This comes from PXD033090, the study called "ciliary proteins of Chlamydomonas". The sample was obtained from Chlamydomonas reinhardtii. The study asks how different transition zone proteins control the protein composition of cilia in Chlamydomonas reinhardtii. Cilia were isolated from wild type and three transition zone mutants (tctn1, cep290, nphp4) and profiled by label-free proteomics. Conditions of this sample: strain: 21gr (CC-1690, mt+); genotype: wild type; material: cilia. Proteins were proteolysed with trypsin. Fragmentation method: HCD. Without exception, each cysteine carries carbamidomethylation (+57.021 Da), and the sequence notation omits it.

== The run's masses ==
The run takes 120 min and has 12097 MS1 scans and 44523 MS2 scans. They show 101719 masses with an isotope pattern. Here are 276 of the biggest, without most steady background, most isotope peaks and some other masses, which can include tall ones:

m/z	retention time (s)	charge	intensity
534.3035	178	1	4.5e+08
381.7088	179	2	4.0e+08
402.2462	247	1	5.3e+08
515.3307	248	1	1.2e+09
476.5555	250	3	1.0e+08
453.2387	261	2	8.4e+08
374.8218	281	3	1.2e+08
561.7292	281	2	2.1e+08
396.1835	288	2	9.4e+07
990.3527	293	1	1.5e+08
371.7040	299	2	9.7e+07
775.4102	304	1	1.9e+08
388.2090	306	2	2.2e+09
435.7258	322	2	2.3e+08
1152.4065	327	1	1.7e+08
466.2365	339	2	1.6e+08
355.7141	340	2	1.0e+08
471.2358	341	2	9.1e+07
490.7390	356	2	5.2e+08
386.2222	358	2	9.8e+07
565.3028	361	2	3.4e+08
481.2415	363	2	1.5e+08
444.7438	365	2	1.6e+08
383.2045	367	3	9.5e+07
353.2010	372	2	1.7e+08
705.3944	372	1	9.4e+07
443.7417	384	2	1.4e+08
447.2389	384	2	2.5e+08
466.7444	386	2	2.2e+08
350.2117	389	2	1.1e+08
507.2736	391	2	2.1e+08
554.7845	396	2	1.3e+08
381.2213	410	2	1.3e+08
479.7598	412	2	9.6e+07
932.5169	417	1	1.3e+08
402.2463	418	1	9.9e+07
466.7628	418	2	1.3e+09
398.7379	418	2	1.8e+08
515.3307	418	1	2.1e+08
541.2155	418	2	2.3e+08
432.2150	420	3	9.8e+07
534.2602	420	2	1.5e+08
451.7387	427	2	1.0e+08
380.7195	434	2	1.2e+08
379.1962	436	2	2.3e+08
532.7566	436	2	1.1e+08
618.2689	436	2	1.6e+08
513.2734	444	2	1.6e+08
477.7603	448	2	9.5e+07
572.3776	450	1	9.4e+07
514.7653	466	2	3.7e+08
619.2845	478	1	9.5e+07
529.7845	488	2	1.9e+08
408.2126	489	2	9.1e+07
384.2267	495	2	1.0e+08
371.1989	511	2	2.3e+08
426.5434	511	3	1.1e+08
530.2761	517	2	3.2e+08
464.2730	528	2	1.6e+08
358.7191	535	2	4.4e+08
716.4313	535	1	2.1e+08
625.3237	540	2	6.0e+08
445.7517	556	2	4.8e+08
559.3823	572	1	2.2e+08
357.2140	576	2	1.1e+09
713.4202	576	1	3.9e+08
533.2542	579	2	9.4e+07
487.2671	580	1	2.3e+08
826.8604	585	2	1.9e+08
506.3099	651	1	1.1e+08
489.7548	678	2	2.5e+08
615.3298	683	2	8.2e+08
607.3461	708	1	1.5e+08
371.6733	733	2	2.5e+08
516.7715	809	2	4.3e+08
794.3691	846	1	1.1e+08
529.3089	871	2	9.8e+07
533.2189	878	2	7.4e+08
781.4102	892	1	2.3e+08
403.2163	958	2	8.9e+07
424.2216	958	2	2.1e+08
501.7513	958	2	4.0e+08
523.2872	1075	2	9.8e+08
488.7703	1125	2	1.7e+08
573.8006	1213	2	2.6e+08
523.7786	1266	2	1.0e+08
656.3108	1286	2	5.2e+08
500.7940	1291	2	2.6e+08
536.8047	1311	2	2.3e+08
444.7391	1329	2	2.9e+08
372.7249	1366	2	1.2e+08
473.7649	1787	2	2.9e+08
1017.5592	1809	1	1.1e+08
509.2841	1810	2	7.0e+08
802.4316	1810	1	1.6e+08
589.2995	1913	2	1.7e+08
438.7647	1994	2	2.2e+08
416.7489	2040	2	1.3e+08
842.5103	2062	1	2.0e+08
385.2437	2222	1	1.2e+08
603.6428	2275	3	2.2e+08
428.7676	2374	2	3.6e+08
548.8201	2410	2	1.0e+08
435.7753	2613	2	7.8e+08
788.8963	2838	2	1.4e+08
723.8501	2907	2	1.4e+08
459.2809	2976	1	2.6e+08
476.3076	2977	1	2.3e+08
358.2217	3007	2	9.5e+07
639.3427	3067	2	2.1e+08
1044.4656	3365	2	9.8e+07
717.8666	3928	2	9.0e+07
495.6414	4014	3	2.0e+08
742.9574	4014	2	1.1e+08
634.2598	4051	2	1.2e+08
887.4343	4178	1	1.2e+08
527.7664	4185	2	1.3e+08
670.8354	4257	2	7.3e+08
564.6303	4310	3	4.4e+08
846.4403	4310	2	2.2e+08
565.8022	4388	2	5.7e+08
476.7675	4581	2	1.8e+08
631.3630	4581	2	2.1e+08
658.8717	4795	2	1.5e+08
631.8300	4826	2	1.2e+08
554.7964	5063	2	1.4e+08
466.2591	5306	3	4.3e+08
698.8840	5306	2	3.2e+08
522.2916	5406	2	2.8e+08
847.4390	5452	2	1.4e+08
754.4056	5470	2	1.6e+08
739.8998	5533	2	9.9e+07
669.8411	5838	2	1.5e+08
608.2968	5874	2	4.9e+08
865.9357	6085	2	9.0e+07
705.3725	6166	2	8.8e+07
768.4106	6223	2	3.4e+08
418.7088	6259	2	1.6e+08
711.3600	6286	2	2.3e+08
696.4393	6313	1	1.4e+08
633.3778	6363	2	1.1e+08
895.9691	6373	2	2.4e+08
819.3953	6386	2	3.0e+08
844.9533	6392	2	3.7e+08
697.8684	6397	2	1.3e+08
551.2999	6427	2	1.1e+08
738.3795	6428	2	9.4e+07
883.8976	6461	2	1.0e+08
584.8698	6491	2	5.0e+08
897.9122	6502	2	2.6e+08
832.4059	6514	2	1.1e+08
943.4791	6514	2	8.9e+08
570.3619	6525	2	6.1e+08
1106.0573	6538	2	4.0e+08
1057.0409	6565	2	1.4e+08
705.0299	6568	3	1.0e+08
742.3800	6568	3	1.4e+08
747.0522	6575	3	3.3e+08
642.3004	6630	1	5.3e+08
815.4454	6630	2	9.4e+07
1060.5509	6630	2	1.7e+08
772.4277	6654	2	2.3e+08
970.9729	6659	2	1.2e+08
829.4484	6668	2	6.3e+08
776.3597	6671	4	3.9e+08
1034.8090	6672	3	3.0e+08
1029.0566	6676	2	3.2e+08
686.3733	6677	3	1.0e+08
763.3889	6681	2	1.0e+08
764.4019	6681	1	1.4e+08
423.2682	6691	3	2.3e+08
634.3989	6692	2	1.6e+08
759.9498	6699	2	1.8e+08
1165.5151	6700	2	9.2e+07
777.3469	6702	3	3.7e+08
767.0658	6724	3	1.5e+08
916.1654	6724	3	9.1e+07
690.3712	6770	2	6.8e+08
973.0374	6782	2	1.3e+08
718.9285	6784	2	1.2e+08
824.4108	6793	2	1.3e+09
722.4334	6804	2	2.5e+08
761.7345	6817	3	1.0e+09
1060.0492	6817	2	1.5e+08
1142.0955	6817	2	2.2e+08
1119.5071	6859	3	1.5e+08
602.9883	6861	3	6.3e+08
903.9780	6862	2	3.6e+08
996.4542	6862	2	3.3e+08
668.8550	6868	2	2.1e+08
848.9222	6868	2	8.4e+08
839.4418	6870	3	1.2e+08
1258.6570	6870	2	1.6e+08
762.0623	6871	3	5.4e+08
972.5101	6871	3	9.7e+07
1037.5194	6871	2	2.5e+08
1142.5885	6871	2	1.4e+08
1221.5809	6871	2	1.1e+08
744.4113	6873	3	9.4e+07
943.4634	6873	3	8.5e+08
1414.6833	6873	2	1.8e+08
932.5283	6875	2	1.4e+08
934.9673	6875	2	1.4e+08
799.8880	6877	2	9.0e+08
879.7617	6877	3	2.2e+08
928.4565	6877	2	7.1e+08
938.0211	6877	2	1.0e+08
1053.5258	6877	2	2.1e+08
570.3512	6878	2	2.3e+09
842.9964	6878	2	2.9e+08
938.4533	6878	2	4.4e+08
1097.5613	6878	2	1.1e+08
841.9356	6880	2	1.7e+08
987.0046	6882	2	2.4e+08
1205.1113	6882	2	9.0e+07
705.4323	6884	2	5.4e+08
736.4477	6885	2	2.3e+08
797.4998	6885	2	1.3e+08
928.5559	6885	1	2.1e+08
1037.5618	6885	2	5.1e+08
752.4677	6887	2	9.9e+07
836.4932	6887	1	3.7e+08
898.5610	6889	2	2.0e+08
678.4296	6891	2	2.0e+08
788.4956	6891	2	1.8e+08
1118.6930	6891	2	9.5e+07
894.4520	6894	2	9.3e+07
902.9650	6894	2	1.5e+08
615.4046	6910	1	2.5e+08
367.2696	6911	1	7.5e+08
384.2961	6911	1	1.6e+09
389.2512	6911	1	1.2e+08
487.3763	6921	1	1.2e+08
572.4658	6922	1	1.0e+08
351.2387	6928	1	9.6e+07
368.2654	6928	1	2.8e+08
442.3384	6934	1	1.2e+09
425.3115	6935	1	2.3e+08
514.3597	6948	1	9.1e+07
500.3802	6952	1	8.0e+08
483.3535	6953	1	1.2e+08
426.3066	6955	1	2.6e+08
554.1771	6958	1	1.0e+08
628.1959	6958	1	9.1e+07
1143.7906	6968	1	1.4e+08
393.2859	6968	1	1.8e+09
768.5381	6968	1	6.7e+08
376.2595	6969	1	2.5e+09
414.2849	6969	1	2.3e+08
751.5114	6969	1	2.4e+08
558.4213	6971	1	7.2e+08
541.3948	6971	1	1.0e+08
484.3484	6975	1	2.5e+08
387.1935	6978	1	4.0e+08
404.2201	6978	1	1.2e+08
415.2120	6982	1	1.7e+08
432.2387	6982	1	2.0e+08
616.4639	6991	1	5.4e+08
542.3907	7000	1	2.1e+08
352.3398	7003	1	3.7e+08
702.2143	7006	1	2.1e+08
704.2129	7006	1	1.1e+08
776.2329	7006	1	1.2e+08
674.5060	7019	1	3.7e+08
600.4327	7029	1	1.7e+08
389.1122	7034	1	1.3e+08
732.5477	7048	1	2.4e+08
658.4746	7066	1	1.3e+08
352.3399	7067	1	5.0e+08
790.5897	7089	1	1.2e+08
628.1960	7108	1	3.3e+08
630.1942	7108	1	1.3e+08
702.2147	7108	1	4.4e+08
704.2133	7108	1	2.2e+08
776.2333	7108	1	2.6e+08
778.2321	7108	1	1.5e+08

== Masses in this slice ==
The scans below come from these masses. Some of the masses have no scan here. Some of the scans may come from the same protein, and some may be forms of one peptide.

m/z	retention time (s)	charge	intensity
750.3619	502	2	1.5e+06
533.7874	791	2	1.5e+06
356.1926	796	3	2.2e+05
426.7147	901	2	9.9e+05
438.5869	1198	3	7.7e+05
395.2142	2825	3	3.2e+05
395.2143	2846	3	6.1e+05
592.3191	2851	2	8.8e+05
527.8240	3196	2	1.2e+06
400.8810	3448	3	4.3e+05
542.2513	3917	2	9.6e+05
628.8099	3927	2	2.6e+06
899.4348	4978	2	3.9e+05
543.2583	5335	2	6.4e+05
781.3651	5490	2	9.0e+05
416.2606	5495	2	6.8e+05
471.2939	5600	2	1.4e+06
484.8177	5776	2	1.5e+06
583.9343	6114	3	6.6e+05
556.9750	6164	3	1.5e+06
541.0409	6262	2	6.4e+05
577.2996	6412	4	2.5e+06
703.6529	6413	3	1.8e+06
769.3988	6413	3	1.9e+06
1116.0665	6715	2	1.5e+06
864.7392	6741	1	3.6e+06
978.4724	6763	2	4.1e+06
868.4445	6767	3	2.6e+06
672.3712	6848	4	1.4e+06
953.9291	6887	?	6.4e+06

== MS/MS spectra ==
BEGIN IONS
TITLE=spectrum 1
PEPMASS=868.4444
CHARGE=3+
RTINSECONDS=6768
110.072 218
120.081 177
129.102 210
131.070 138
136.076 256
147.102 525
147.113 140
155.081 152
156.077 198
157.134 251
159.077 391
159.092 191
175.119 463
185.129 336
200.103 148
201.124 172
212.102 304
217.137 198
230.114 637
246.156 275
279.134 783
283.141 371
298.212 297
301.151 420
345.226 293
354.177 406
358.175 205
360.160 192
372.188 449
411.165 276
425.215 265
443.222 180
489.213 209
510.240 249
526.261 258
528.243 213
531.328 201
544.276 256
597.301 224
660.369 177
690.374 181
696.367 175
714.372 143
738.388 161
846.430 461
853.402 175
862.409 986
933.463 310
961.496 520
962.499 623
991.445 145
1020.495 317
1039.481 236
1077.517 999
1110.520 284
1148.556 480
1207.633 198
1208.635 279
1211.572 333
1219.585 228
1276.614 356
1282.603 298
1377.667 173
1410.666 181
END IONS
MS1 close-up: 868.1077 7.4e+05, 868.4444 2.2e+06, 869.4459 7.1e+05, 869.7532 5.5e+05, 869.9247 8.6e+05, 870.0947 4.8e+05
Labelled peaks: 175.12: y1+, 246.16: y2+, 345.23: y3+, 531.33: y5+, 660.37: y6+, 846.43: y8+, 933.46: y9+, 1020.50: y10+, 1077.52: y11+, 1148.56: y12+, 1219.59: y13+, 1276.61: y14+, 1377.67: y15+, 159.08: b2+, 230.11: b3+, 301.15: b4+, 372.19: b5+, 443.22: b6+, 544.28: b7+, 714.37: b9+, 212.10: b3-H2O+, 283.14: b4-H2O+, 354.18: b5-H2O+, 425.22: b6-H2O+, 526.26: b7-H2O+, 597.30: b8-H2O+, 696.37: b9-H2O+, 1207.63: b16-H2O+, 200.10: int(AAG), 1208.64: b16-H2O+ 13C
Plausible peptides: {"SAAAAATAVVAAAGAATGAAGSSGEESVVAR via the M+1 peak": "99%"}
From: TIR domain-containing protein (CHLRE_01g054550v5, A0A2K3E8A0)

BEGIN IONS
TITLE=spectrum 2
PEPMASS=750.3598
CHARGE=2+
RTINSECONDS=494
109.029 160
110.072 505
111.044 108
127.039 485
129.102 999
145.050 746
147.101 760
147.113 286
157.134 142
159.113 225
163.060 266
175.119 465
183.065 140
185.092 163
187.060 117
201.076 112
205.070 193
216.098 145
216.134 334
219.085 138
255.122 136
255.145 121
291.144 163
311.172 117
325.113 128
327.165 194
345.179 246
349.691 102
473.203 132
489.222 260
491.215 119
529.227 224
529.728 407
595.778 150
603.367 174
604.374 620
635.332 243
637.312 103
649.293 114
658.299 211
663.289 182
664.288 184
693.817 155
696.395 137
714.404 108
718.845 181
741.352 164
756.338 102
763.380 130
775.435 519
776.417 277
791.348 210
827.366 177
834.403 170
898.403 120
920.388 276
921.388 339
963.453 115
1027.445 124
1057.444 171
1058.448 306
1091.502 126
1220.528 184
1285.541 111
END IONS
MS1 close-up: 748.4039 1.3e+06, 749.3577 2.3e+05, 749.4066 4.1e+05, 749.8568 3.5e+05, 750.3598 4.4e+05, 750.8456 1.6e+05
Labelled peaks: 175.12: y1+, 489.22: y4+, 663.29: y6+, 791.35: y7+, 920.39: y8+, 1057.44: y9+, 529.23: y9++, 311.17: b4-H2O+, 157.13: a2+, 110.07: immonium H, 529.73: y9++ 13C, 664.29: y6+ 13C, 921.39: y8+ 13C, 1058.45: y9+ 13C
Plausible peptides: {"LASGLHEQSSPGCR via the M+1 peak": "90%"}
From: TIR domain-containing protein (CHLRE_01g054550v5, A0A2K3E8A0)

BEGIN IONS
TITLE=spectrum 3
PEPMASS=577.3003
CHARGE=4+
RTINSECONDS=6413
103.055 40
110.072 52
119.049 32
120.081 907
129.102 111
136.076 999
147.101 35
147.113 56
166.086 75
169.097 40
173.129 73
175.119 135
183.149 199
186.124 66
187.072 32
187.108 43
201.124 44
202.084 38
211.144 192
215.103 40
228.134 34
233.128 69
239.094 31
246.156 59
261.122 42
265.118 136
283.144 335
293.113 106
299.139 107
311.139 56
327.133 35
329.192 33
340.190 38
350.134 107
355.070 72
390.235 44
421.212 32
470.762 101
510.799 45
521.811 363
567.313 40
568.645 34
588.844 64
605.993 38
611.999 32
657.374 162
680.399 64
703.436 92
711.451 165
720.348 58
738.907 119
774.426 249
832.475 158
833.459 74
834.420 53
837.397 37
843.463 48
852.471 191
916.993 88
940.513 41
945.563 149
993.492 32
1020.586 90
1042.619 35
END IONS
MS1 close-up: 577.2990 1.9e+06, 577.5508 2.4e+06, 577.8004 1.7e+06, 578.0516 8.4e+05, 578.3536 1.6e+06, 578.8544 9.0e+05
Labelled peaks: 175.12: y1+, 711.45: y7+, 1020.59: y10+, 510.80: y10++, 588.84: y11++, 657.37: y12++, 738.91: y13++, 774.43: y14++, 852.47: y16++, 568.65: y16+++, 916.99: y17++, 311.14: b2+, 843.46: y16-H2O++, 283.14: a2+, 187.07: int(EG), 228.13: int(GVA), 265.12: int(YE-CO), 293.11: int(YE), 299.14: int(YY-CO), 327.13: int(YY), 350.13: int(YEG), 110.07: immonium H, 120.08: immonium F, 136.08: immonium Y
Plausible peptides: {"FYYEGVAYHRPPDGGPVLLR": "99%"}
From: TIR domain-containing protein (CHLRE_01g054550v5, A0A2K3E8A0)

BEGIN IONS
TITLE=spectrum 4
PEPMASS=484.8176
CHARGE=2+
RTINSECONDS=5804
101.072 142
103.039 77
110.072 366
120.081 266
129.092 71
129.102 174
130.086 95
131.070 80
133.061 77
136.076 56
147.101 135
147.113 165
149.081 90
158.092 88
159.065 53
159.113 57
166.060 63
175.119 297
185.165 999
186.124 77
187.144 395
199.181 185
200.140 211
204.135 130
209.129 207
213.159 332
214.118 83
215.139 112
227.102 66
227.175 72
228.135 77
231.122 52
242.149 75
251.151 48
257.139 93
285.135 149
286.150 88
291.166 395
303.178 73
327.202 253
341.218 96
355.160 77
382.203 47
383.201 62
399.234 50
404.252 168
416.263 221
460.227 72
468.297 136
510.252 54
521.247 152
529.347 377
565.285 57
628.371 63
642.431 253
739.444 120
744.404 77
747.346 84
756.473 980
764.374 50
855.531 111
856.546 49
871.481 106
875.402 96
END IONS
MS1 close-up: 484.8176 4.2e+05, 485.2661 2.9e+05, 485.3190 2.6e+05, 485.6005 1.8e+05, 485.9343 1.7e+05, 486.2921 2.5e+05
Labelled peaks: 175.12: y1+, 303.18: y2+, 416.26: y3+, 529.35: y4+, 642.43: y5+, 756.47: y6+, 213.16: b2+, 327.20: b3+, 158.09: y1-NH3+, 286.15: y2-NH3+, 399.23: y3-NH3+, 739.44: y6-NH3+, 185.17: a2+, 186.12: int(VN-CO), 199.18: int(LL-CO), 200.14: int(NL-CO), 214.12: int(VN), 227.18: int(LL), 228.14: int(NL), 242.15: int(LQ), 341.22: int(NLL), 101.07: immonium Q
Plausible peptides: {"LVNLLLQR": "99%"}
From: Uncharacterized protein (CHLRE_04g217908v5, A0A2K3DTD6)

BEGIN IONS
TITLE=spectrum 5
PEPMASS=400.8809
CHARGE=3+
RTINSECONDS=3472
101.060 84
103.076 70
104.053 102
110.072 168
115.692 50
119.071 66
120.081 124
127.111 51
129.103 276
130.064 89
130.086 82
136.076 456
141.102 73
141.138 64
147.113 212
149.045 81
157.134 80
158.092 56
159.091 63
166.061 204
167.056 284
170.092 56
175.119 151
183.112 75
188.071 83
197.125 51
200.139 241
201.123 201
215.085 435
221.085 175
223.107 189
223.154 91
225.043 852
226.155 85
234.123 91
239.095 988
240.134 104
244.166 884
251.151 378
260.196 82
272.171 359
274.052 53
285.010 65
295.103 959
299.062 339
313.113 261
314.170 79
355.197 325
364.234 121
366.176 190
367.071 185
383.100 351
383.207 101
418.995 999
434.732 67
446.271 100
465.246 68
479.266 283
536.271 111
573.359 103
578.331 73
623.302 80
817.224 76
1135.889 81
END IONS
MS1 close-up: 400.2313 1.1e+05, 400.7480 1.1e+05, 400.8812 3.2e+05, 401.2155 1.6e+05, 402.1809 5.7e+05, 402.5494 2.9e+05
Labelled peaks: 147.11: y1+, 244.17: y2+, 536.27: y4+, 623.30: y5+, 251.15: b2+, 364.23: b3+, 479.27: b4+, 240.13: b4++, 578.33: b5+, 129.10: y1-H2O+, 130.09: y1-NH3+, 226.16: y2-H2O+, 355.20: y3-H2O+, 223.15: a2+, 366.18: int(HLD), 465.25: int(HLDV), 110.07: immonium H, 136.08: immonium Y
Plausible peptides: {"IHLDVSYEPK": "99%"}
From: TIR domain-containing protein (CHLRE_01g054550v5, A0A2K3E8A0)

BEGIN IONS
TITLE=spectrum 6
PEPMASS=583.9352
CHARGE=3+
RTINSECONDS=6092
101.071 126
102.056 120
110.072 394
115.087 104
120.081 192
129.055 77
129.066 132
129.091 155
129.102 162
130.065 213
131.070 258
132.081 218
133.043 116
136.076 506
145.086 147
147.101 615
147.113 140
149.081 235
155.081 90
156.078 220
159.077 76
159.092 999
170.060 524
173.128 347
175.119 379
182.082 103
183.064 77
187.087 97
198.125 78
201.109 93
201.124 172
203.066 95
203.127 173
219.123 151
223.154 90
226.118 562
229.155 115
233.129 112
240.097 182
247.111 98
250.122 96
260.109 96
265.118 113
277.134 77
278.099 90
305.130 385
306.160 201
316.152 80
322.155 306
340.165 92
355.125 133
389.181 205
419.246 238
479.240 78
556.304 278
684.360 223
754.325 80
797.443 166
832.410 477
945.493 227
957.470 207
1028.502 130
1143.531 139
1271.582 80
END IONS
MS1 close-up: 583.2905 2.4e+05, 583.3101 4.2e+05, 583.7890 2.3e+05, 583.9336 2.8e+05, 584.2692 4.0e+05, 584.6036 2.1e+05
Labelled peaks: 175.12: y1+, 306.16: y2+, 419.25: y3+, 556.30: y4+, 684.36: y5+, 797.44: y6+, 957.47: y7+, 479.24: y7++, 1028.50: y8+, 1143.53: y9+, 1271.58: y10+, 322.16: a2+, 101.07: immonium Q, 102.06: immonium E, 110.07: immonium H, 133.04: immonium C(cam), 136.08: immonium Y, 159.09: immonium W
Plausible peptides: {"WYEQDACLQHLMR": "99%"}
From: TIR domain-containing protein (CHLRE_01g054550v5, A0A2K3E8A0)

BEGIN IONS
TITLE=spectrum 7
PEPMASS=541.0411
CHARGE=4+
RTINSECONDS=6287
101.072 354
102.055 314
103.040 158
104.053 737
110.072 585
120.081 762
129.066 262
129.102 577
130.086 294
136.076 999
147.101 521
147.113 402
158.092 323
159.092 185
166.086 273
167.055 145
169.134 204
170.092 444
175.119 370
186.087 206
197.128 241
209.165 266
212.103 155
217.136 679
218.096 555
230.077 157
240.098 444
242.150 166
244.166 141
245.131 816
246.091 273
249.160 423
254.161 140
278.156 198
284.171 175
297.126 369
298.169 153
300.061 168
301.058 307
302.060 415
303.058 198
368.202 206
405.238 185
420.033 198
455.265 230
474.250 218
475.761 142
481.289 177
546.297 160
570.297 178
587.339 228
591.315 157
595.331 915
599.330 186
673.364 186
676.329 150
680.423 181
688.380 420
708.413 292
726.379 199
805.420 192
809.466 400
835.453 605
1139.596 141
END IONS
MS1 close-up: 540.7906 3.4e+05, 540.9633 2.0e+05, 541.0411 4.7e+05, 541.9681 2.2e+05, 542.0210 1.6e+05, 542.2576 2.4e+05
Labelled peaks: 147.11: y1+, 278.16: y2+, 599.33: y5+, 809.47: y7+, 405.24: y7++, 1139.60: y11+, 570.30: y11++, 254.16: b2+, 368.20: b3+, 481.29: b4+, 595.33: b5+, 298.17: b5++, 708.41: b6+, 475.76: b8++, 676.33: b13++, 129.10: y1-H2O+, 130.09: y1-NH3+, 680.42: a6+, 186.09: int(AGG), 230.08: int(GGD), 101.07: immonium Q, 104.05: immonium M, 110.07: immonium H
Plausible peptides: {"RPNLNLQNAGGDTPLHLAMK via the M+1 peak": "99%"}
From: Uncharacterized protein (CHLRE_04g217908v5, A0A2K3DTD6)

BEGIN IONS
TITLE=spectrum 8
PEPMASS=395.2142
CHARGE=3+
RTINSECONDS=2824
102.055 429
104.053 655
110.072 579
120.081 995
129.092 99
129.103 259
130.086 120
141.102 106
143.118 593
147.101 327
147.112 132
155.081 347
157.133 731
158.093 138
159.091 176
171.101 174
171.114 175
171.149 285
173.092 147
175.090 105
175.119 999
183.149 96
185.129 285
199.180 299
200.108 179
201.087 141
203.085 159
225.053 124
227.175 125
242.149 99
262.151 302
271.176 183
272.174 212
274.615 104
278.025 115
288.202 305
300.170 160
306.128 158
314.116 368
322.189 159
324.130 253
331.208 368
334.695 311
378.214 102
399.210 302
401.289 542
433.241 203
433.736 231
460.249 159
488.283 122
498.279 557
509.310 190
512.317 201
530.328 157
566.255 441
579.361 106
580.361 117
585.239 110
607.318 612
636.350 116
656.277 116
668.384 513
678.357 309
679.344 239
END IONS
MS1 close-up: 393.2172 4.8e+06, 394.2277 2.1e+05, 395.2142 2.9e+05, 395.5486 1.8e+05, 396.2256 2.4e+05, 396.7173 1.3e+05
Labelled peaks: 175.12: y1+, 262.15: y2+, 399.21: y3+, 200.11: y3++, 498.28: y4+, 668.38: y6+, 334.70: y6++, 201.09: b2+, 158.09: y1-NH3+, 314.12: b3-H2O+, 102.06: a1+, 173.09: a2+, 242.15: int(ALG), 104.05: immonium M, 110.07: immonium H
Plausible peptides: {"EAMALGIVHSR": "99%"}
From: a variant or close relative of TIR domain-containing protein (CHLRE_01g054550v5, A0A2K3E8A0)

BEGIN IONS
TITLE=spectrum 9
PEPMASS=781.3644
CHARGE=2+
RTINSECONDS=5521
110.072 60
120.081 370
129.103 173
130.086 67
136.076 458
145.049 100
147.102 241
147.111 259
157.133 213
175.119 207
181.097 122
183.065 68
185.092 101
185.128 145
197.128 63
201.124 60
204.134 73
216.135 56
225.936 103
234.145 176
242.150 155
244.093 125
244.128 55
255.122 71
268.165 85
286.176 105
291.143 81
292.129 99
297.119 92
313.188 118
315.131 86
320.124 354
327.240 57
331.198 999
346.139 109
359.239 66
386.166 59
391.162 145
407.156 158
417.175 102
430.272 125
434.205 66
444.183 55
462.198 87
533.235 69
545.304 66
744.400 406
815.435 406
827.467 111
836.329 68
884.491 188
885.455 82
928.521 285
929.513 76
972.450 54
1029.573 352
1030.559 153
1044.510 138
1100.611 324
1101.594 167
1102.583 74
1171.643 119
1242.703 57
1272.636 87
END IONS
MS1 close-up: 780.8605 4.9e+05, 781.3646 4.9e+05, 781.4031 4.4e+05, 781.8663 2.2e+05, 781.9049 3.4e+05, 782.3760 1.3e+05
Labelled peaks: no ion series assigned
Plausible peptides: no peptide assigned
Seems to contain ions of: FGDAAATLAGQEAIAR (2+), giving 175.12: y1+, 320.12: b3+, 359.24: y3+, 391.16: b4+, 462.20: b5+, 533.24: b6+, 744.40: y7+, 815.44: y8+, 928.52: y9+, 1029.57: y10+, 1100.61: y11+, 1171.64: y12+

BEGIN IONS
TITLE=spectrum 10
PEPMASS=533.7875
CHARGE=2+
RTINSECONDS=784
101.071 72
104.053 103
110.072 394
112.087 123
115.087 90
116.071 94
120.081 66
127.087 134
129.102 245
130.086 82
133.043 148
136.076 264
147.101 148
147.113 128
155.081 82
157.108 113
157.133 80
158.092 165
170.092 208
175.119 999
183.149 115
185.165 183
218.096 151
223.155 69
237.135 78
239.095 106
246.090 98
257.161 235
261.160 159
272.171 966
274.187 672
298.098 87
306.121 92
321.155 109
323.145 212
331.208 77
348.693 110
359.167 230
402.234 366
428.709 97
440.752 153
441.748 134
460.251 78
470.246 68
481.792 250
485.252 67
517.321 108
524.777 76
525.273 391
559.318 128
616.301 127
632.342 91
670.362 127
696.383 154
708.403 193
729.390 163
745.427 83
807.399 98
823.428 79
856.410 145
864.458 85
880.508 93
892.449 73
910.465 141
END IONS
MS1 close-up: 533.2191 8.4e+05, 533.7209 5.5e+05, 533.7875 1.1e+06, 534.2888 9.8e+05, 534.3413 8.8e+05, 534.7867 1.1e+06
Labelled peaks: 175.12: y1+, 708.40: y6+, 823.43: y7+, 910.47: y8+, 359.17: b3+, 616.30: b6+, 729.39: b7+, 892.45: b8+, 157.11: y1-H2O+, 158.09: y1-NH3+, 321.16: y2-NH3+, 864.46: a8+, 524.78: precursor-H2O++, 525.27: precursor-NH3++, 112.09: immonium R-NH3, 136.08: immonium Y
Plausible peptides: {"RSDVSALYR": "99%"}
From: TIR domain-containing protein (CHLRE_01g054550v5, A0A2K3E8A0)

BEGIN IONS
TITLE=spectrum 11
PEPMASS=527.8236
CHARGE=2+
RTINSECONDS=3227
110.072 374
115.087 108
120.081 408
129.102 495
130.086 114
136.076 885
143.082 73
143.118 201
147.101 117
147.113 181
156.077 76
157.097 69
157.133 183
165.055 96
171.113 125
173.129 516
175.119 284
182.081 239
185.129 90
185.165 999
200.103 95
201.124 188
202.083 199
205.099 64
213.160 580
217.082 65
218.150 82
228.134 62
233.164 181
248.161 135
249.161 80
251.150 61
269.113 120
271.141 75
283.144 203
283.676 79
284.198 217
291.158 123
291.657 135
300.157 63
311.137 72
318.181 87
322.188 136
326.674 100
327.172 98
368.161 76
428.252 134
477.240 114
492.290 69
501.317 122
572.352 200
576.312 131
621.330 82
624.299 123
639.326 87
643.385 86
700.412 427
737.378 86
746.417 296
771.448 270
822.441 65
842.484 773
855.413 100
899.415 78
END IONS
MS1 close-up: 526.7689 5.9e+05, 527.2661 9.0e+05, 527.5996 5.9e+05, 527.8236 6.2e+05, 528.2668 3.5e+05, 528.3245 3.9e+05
Labelled peaks: 175.12: y1+, 501.32: y5+, 572.35: y6+, 643.39: y7+, 700.41: y8+, 771.45: y9+, 842.48: y10+, 213.16: b2+, 284.20: b3+, 185.17: a2+, 200.10: int(AAG), 271.14: int(AAGA)
Plausible peptides: {"LVAAGAAALAAR": "99%"}
From: Uncharacterized protein (CHLRE_04g217908v5, A0A2K3DTD6)

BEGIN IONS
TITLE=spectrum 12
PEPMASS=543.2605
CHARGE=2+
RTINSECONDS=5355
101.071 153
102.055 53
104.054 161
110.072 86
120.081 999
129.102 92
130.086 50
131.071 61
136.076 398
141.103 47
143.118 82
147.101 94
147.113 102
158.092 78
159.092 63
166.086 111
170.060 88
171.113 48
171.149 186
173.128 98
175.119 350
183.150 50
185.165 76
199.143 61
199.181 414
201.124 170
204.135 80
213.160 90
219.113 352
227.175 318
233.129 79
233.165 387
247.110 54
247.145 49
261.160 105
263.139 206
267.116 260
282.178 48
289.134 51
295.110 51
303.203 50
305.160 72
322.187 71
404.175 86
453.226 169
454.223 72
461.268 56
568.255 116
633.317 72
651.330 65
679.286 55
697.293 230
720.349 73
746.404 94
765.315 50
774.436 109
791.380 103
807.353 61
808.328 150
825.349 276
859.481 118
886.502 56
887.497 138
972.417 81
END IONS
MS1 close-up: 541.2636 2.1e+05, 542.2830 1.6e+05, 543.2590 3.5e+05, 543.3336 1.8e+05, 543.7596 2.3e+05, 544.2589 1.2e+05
Labelled peaks: 175.12: y1+, 322.19: y2+, 453.23: y3+, 568.26: y4+, 697.29: y5+, 825.35: y6+, 972.42: y7+, 261.16: b2+, 158.09: y1-NH3+, 305.16: y2-NH3+, 679.29: y5-H2O+, 807.35: y6-H2O+, 808.33: y6-NH3+, 404.18: y6-H2O++, 233.17: a2+, 101.07: immonium Q, 102.06: immonium E, 104.05: immonium M, 120.08: immonium F
Plausible peptides: {"LFQEDMFR": "99%"}
From: UDP-glucose 4-epimerase (CHLRE_04g214502v5, A8J9S9)
Likely interfering peptide: IILLGDSAVGK (2+), giving 147.11: y1+, 204.14: y2+, 227.18: b2+, 303.20: y3+, 461.27: y5+, 633.32: y7+, 746.40: y8+, 859.48: y9+

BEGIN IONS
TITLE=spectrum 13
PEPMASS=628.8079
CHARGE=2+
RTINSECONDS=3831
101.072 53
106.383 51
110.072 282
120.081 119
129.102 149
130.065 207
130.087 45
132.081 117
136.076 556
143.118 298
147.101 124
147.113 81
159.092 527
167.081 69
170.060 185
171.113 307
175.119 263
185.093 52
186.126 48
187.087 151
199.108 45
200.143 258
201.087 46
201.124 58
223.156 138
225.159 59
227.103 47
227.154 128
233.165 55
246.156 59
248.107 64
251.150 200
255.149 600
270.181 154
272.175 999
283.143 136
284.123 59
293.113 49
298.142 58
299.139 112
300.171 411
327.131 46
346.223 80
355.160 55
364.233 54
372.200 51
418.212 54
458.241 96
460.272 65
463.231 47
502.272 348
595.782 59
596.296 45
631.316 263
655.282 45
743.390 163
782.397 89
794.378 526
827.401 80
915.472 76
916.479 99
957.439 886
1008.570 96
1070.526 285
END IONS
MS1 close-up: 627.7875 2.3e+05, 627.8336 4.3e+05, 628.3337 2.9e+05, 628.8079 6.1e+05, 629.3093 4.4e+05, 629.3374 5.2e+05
Labelled peaks: 175.12: y1+, 246.16: y2+, 502.27: y5+, 631.32: y6+, 794.38: y7+, 957.44: y8+, 1070.53: y9+, 300.17: b2+, 463.23: b3+, 272.18: a2+, 293.11: int(YE), 299.14: int(YY-CO), 327.13: int(YY), 101.07: immonium Q, 136.08: immonium Y, 159.09: immonium W
Plausible peptides: {"WLYYEGQAAR": "99%"}
From: TIR domain-containing protein (CHLRE_01g054550v5, A0A2K3E8A0)

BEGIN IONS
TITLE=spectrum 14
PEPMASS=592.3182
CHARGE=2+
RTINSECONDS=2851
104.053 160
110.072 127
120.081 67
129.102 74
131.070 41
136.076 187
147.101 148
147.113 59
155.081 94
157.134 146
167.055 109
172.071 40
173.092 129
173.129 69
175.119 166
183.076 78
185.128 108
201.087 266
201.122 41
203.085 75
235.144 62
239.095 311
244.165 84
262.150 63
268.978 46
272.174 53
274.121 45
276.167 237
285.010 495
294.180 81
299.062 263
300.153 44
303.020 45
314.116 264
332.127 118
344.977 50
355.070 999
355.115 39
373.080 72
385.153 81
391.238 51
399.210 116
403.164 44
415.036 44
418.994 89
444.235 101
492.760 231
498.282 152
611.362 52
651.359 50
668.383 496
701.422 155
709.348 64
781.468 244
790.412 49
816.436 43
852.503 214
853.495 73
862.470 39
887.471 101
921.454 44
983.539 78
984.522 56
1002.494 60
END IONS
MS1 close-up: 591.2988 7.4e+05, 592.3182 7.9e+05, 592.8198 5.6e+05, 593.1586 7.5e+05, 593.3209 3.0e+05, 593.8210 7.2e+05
Same neutral mass as scan 8, at another charge and at about the same time. The peaks in common include that scan's b2+, y1+, y2+, y3+, y4+ and y6+.
Labelled peaks: 175.12: y1+, 262.15: y2+, 399.21: y3+, 498.28: y4+, 611.36: y5+, 668.38: y6+, 781.47: y7+, 391.24: y7++, 852.50: y8+, 983.54: y9+, 201.09: b2+, 332.13: b3+, 403.16: b4+, 651.36: y6-NH3+, 183.08: b2-H2O+, 314.12: b3-H2O+, 385.15: b4-H2O+, 173.09: a2+, 274.12: int(AMA), 104.05: immonium M, 110.07: immonium H
Plausible peptides: {"EAMALGIVHSR": "99%"}
From: a variant or close relative of TIR domain-containing protein (CHLRE_01g054550v5, A0A2K3E8A0)

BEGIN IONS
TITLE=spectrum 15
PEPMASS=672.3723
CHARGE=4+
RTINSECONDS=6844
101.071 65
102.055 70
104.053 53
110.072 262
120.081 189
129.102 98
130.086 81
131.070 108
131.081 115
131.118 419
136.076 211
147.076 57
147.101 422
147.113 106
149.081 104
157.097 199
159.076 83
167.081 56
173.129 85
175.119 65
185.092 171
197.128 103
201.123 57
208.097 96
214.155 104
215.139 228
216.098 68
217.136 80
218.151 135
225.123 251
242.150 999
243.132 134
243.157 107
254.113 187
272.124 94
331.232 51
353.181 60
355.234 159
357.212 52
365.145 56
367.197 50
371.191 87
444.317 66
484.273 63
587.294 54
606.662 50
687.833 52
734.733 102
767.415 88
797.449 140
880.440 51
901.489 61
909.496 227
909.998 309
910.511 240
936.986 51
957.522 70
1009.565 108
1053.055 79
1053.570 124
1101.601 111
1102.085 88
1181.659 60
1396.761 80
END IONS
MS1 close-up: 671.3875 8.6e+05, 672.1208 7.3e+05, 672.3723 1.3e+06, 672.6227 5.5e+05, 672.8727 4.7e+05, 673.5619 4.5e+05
Labelled peaks: 147.11: y1+, 218.15: y2+, 331.23: y3+, 444.32: y4+, 797.45: y7+, 1396.76: y13+, 767.42: y14++, 909.50: y18++, 606.66: y18+++, 1009.57: y20++, 1053.06: y21++, 1101.60: y22++, 734.73: y22+++, 242.15: b2+, 355.23: b3+, 484.27: b4+, 129.10: y1-H2O+, 130.09: y1-NH3+, 201.12: y2-NH3+, 957.52: y19-NH3++, 225.12: b2-NH3+, 214.16: a2+, 131.08: int(AS-CO), 157.10: int(PS-CO), 159.08: int(AS), 167.08: int(PS-H2O), 185.09: int(PS), 215.14: int(LE-CO), 216.10: int(SQ), 243.13: int(LE), 254.11: int(PSS-H2O), 272.12: int(PSS), 353.18: int(QLE-H2O), 371.19: int(QLE), 101.07: immonium Q, 102.06: immonium E, 110.07: immonium H, 910.00: y18++ 13C
Plausible peptides: {"LQLEPSSIGGGIHSQASIISHELLAK via the M+1 peak": "99%"}
From: Macro domain-containing protein (CHLRE_16g658700v5, A0A2K3CTD4)

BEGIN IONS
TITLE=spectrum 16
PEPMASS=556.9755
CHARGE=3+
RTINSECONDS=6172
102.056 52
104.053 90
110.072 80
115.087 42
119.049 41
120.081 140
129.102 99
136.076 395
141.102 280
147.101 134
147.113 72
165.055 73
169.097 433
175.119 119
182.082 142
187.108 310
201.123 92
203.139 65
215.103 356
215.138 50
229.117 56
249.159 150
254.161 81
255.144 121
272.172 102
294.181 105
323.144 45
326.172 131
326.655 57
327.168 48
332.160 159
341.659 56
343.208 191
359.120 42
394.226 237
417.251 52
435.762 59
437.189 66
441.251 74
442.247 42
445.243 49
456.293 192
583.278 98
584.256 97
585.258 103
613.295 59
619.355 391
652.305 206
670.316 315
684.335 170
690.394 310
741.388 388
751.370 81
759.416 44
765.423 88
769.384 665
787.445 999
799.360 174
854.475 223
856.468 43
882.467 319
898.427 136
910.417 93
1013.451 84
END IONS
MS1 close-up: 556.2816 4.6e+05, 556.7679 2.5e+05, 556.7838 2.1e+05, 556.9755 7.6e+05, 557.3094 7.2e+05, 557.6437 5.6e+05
Labelled peaks: 175.12: y1+, 272.17: y2+, 343.21: y3+, 456.29: y4+, 619.36: y5+, 690.39: y6+, 787.45: y7+, 394.23: y7++, 254.16: b2+, 583.28: b5+, 670.32: b6+, 769.38: b7+, 882.47: b8+, 255.14: y2-NH3+, 652.31: b6-H2O+, 326.66: b6-H2O++, 751.37: b7-H2O+, 741.39: a7+, 854.48: a8+, 141.10: int(PA-CO), 169.10: int(PA), 187.11: int(SV), 332.16: int(PAY), 445.24: int(LPAY), 102.06: immonium E, 136.08: immonium Y
Plausible peptides: {"RPEAESVLPAYLAPR": "99%"}
From: TIR domain-containing protein (CHLRE_01g054550v5, A0A2K3E8A0)

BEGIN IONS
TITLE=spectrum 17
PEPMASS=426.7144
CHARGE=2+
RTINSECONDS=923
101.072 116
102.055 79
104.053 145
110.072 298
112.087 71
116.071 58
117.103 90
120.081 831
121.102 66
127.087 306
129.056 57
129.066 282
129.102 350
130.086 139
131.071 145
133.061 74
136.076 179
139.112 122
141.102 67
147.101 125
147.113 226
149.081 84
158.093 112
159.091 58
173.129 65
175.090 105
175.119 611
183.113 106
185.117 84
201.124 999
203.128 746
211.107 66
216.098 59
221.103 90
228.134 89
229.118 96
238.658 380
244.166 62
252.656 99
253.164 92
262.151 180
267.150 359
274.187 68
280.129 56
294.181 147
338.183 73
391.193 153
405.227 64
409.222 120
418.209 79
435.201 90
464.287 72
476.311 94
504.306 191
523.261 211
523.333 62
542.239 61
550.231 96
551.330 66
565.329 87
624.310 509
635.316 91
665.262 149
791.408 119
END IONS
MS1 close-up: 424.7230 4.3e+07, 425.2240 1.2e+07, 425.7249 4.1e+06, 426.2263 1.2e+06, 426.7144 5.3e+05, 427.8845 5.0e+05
Labelled peaks: 175.12: y1+, 338.18: y2+, 409.22: y3+, 523.26: y4+, 624.31: y5+, 229.12: b2+, 158.09: y1-NH3+, 211.11: b2-H2O+, 201.12: a2+, 112.09: immonium R-NH3, 136.08: immonium Y
Plausible peptides: {"DLTNAYR": "85%", "another sequence or form": "15%"}
From: Macro domain-containing protein (CHLRE_16g658700v5, A0A2K3CTD4)

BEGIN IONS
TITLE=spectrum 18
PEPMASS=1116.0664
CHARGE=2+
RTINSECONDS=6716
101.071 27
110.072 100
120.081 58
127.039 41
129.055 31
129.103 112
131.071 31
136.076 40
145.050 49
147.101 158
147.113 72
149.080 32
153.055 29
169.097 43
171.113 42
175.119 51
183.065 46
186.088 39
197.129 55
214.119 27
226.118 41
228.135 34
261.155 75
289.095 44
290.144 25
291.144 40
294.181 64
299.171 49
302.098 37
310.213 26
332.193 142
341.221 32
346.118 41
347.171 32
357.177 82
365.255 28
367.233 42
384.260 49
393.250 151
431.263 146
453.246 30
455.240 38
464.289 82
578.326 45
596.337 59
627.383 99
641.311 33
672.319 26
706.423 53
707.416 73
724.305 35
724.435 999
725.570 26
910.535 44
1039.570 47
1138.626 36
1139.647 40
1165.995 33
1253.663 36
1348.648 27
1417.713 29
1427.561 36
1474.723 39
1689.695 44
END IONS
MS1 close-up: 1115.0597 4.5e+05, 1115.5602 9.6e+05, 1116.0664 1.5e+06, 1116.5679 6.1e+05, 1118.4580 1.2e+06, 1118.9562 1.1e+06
Labelled peaks: 147.11: y1+, 261.16: y2+, 332.19: y3+, 431.26: y4+, 627.38: y6+, 724.44: y7+, 910.54: y9+, 1039.57: y10+, 1253.66: y12+, 171.11: b2+, 341.22: b4+, 129.10: y1-H2O+, 707.42: y7-NH3+, 186.09: int(QG), 197.13: int(VP), 289.10: int(CQ), 294.18: int(VPP), 299.17: int(LGAG), 346.12: int(GCQ), 367.23: int(PVVA), 393.25: int(VPPV), 464.29: int(PPVVA), 578.33: int(PPVVAN), 101.07: immonium Q, 136.08: immonium Y
Plausible peptides: {"GLLGAGCQGYDVESVPPVVANK via the M+1 peak": "99%"}
From: Uncharacterized protein (CHLRE_04g217908v5, A0A2K3DTD6)

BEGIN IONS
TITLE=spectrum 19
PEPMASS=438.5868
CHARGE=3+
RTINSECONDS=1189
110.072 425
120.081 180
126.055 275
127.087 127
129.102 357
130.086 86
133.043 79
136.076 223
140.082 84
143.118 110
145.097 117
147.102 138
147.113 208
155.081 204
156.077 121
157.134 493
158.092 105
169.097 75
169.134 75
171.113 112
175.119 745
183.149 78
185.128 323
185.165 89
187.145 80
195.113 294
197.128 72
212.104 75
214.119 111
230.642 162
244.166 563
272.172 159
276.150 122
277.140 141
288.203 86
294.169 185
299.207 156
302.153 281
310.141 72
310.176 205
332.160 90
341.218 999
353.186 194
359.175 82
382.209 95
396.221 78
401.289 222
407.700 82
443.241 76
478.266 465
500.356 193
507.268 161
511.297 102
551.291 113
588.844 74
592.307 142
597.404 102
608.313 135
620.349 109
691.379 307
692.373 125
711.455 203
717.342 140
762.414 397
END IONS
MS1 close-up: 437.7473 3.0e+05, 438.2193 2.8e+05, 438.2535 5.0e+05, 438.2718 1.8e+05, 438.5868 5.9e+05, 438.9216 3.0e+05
Relative to scan 3, the neutral mass is about 992.43 Da lighter. Shared peaks include that scan's y1+, y7+ and y11++.
Labelled peaks: 175.12: y1+, 288.20: y2+, 401.29: y3+, 500.36: y4+, 597.40: y5+, 299.21: y5++, 711.46: y7+, 588.84: y11++, 294.17: b2+, 302.15: b5++, 717.34: b7+, 359.18: b7++, 407.70: b8++, 158.09: y1-NH3+, 277.14: b2-NH3+, 212.10: int(GGP), 310.14: int(PPD), 110.07: immonium H
Plausible peptides: {"HRPPDGGPVLLR": "99%"}
From: TIR domain-containing protein (CHLRE_01g054550v5, A0A2K3E8A0)

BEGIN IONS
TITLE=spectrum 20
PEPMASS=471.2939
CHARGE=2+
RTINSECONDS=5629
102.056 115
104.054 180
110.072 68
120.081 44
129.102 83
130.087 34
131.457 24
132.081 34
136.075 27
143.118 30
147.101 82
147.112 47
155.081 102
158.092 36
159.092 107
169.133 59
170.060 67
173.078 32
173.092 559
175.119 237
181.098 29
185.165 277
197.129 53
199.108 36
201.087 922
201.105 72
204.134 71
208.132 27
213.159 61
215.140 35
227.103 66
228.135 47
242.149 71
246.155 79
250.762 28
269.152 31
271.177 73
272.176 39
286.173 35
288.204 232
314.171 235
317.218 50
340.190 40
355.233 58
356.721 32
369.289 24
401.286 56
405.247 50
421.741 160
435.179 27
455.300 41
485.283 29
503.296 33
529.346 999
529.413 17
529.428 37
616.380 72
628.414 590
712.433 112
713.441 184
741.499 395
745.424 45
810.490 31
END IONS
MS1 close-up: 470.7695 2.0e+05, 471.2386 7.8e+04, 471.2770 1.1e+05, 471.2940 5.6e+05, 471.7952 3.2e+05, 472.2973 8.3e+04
Labelled peaks: 175.12: y1+, 288.20: y2+, 401.29: y3+, 529.35: y5+, 628.41: y6+, 741.50: y7+, 201.09: b2+, 314.17: b3+, 158.09: y1-NH3+, 271.18: y2-NH3+, 455.30: y4-NH3+, 173.09: a2+, 286.17: a3+, 185.17: int(LV-CO), 213.16: int(LV), 228.14: int(VGA), 242.15: int(GAL), 355.23: int(GALL), 102.06: immonium E
Plausible peptides: {"AELVGALLR": "99%"}
From: Uncharacterized protein (CHLRE_04g217908v5, A0A2K3DTD6)
Likely interfering peptide: VPELWLGK (2+), giving 147.11: y1+, 197.13: b2+, 204.13: y2+, 317.22: y3+, 503.30: y4+, 616.38: y5+, 745.42: y6+

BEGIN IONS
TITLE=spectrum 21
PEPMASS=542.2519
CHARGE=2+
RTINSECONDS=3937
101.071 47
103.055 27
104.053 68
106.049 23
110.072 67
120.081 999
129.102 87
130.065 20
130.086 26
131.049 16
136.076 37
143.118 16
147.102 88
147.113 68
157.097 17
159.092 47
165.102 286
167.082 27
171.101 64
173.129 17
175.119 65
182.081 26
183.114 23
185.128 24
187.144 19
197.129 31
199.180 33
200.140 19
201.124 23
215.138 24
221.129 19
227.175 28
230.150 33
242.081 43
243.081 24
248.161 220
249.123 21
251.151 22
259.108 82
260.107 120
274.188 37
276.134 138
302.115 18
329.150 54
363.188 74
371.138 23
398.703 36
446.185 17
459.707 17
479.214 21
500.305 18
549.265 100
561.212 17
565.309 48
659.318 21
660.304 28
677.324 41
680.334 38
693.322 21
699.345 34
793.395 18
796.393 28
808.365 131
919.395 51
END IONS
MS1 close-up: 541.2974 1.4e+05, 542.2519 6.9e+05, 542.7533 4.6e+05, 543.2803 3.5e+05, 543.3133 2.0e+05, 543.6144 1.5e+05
Labelled peaks: 147.11: y1+, 248.16: y2+, 363.19: y3+, 549.27: y4+, 677.32: y5+, 808.37: y6+, 276.13: b2+, 129.10: y1-H2O+, 130.09: y1-NH3+, 230.15: y2-H2O+, 659.32: y5-H2O+, 660.30: y5-NH3+, 459.71: y7-H2O++, 259.11: b2-NH3+, 260.11: int(QM), 302.12: int(WD), 446.19: int(MQW), 561.21: int(MQWD), 101.07: immonium Q, 104.05: immonium M, 120.08: immonium F, 159.09: immonium W
Plausible peptides: {"FQMQWDTK": "99%"}
From: a variant or close relative of TIR domain-containing protein (CHLRE_01g054550v5, A0A2K3E8A0)

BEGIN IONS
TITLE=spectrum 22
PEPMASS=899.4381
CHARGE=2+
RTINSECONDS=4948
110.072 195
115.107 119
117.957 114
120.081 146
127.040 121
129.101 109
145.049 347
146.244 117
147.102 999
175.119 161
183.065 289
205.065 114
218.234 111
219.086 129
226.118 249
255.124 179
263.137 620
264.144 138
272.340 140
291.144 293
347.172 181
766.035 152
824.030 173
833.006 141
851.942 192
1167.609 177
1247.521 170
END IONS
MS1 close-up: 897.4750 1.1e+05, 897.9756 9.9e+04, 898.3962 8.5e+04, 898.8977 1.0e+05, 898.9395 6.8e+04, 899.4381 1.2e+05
Labelled peaks: no ion series assigned
Plausible peptides: unidentified

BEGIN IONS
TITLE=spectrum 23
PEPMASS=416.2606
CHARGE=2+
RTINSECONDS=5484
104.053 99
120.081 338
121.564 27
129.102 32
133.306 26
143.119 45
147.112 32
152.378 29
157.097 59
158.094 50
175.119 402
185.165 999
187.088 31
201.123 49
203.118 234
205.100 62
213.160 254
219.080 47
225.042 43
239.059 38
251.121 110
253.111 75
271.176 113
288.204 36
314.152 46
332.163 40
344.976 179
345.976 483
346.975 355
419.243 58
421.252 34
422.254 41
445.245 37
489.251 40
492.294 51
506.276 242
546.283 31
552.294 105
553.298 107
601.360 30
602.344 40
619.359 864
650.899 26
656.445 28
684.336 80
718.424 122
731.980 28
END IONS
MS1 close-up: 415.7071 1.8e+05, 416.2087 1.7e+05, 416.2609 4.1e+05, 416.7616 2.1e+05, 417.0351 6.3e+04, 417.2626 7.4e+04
Labelled peaks: 175.12: y1+, 288.20: y2+, 419.24: y3+, 506.28: y4+, 619.36: y5+, 718.42: y6+, 213.16: b2+, 158.09: y1-NH3+, 271.18: y2-NH3+, 489.25: y4-NH3+, 185.17: a2+, 201.12: int(LS), 219.08: int(SM), 314.15: int(LSM-H2O), 332.16: int(LSM), 445.25: int(LSML), 104.05: immonium M
Plausible peptides: {"LVLSMLR": "99%"}
From: Uncharacterized protein (CHLRE_04g217908v5, A0A2K3DTD6)

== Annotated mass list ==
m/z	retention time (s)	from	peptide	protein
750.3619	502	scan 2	LASGLHEQSSPGCR via the M+1 peak	TIR domain-containing protein (A0A2K3E8A0)
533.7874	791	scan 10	RSDVSALYR	TIR domain-containing protein (A0A2K3E8A0)
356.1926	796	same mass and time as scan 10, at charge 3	RSDVSALYR	TIR domain-containing protein (A0A2K3E8A0)
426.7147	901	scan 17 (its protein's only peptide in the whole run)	DLTNAYR	Macro domain-containing protein (A0A2K3CTD4) (rests on one peptide)
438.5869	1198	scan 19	HRPPDGGPVLLR	TIR domain-containing protein (A0A2K3E8A0)
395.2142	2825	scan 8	EAMALGIVHSR	a variant or close relative of TIR domain-containing protein (A0A2K3E8A0)
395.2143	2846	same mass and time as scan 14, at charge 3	EAMALGIVHSR	a variant or close relative of TIR domain-containing protein (A0A2K3E8A0)
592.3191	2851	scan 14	EAMALGIVHSR	a variant or close relative of TIR domain-containing protein (A0A2K3E8A0)
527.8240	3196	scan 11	LVAAGAAALAAR	Uncharacterized protein (A0A2K3DTD6)
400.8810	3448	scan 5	IHLDVSYEPK	TIR domain-containing protein (A0A2K3E8A0)
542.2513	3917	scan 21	FQMQWDTK	a variant or close relative of TIR domain-containing protein (A0A2K3E8A0)
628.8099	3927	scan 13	WLYYEGQAAR	TIR domain-containing protein (A0A2K3E8A0)
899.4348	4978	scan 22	unassigned	-
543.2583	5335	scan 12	LFQEDMFR	UDP-glucose 4-epimerase (A8J9S9)
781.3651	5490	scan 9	unassigned	-
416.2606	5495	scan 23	LVLSMLR	Uncharacterized protein (A0A2K3DTD6)
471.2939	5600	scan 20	AELVGALLR	Uncharacterized protein (A0A2K3DTD6)
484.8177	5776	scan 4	LVNLLLQR	Uncharacterized protein (A0A2K3DTD6)
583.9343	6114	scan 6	WYEQDACLQHLMR	TIR domain-containing protein (A0A2K3E8A0)
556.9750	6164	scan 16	RPEAESVLPAYLAPR	TIR domain-containing protein (A0A2K3E8A0)
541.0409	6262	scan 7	RPNLNLQNAGGDTPLHLAMK via the M+1 peak	Uncharacterized protein (A0A2K3DTD6)
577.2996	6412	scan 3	FYYEGVAYHRPPDGGPVLLR	TIR domain-containing protein (A0A2K3E8A0)
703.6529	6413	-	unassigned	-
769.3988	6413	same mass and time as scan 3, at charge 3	FYYEGVAYHRPPDGGPVLLR	TIR domain-containing protein (A0A2K3E8A0)
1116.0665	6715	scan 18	GLLGAGCQGYDVESVPPVVANK via the M+1 peak	Uncharacterized protein (A0A2K3DTD6)
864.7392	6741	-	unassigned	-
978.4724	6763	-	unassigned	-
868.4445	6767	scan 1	SAAAAATAVVAAAGAATGAAGSSGEESVVAR via the M+1 peak	TIR domain-containing protein (A0A2K3E8A0)
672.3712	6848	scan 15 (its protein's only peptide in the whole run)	LQLEPSSIGGGIHSQASIISHELLAK via the M+1 peak	Macro domain-containing protein (A0A2K3CTD4) (rests on one peptide)
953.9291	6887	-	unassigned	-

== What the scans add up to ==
- Scans 1, 2, 3, 5, 6, 8, 10, 13, 14, 16, 19 and 21: 11 peptides of TIR domain-containing protein (CHLRE_01g054550v5, A0A2K3E8A0) or of its close relatives.
- Scans 4, 7, 11, 18, 20 and 23: 6 peptides of Uncharacterized protein (CHLRE_04g217908v5, A0A2K3DTD6). These scans cover residues 1776-1783, 2097-2108, 2113-2132, 2143-2149, 2321-2329 and 2562-2583 of its 2782 residues.
- Scans 15 and 17: 2 peptides of Macro domain-containing protein (CHLRE_16g658700v5, A0A2K3CTD4). These scans cover residues 127-133 and 219-244 of its 252 residues.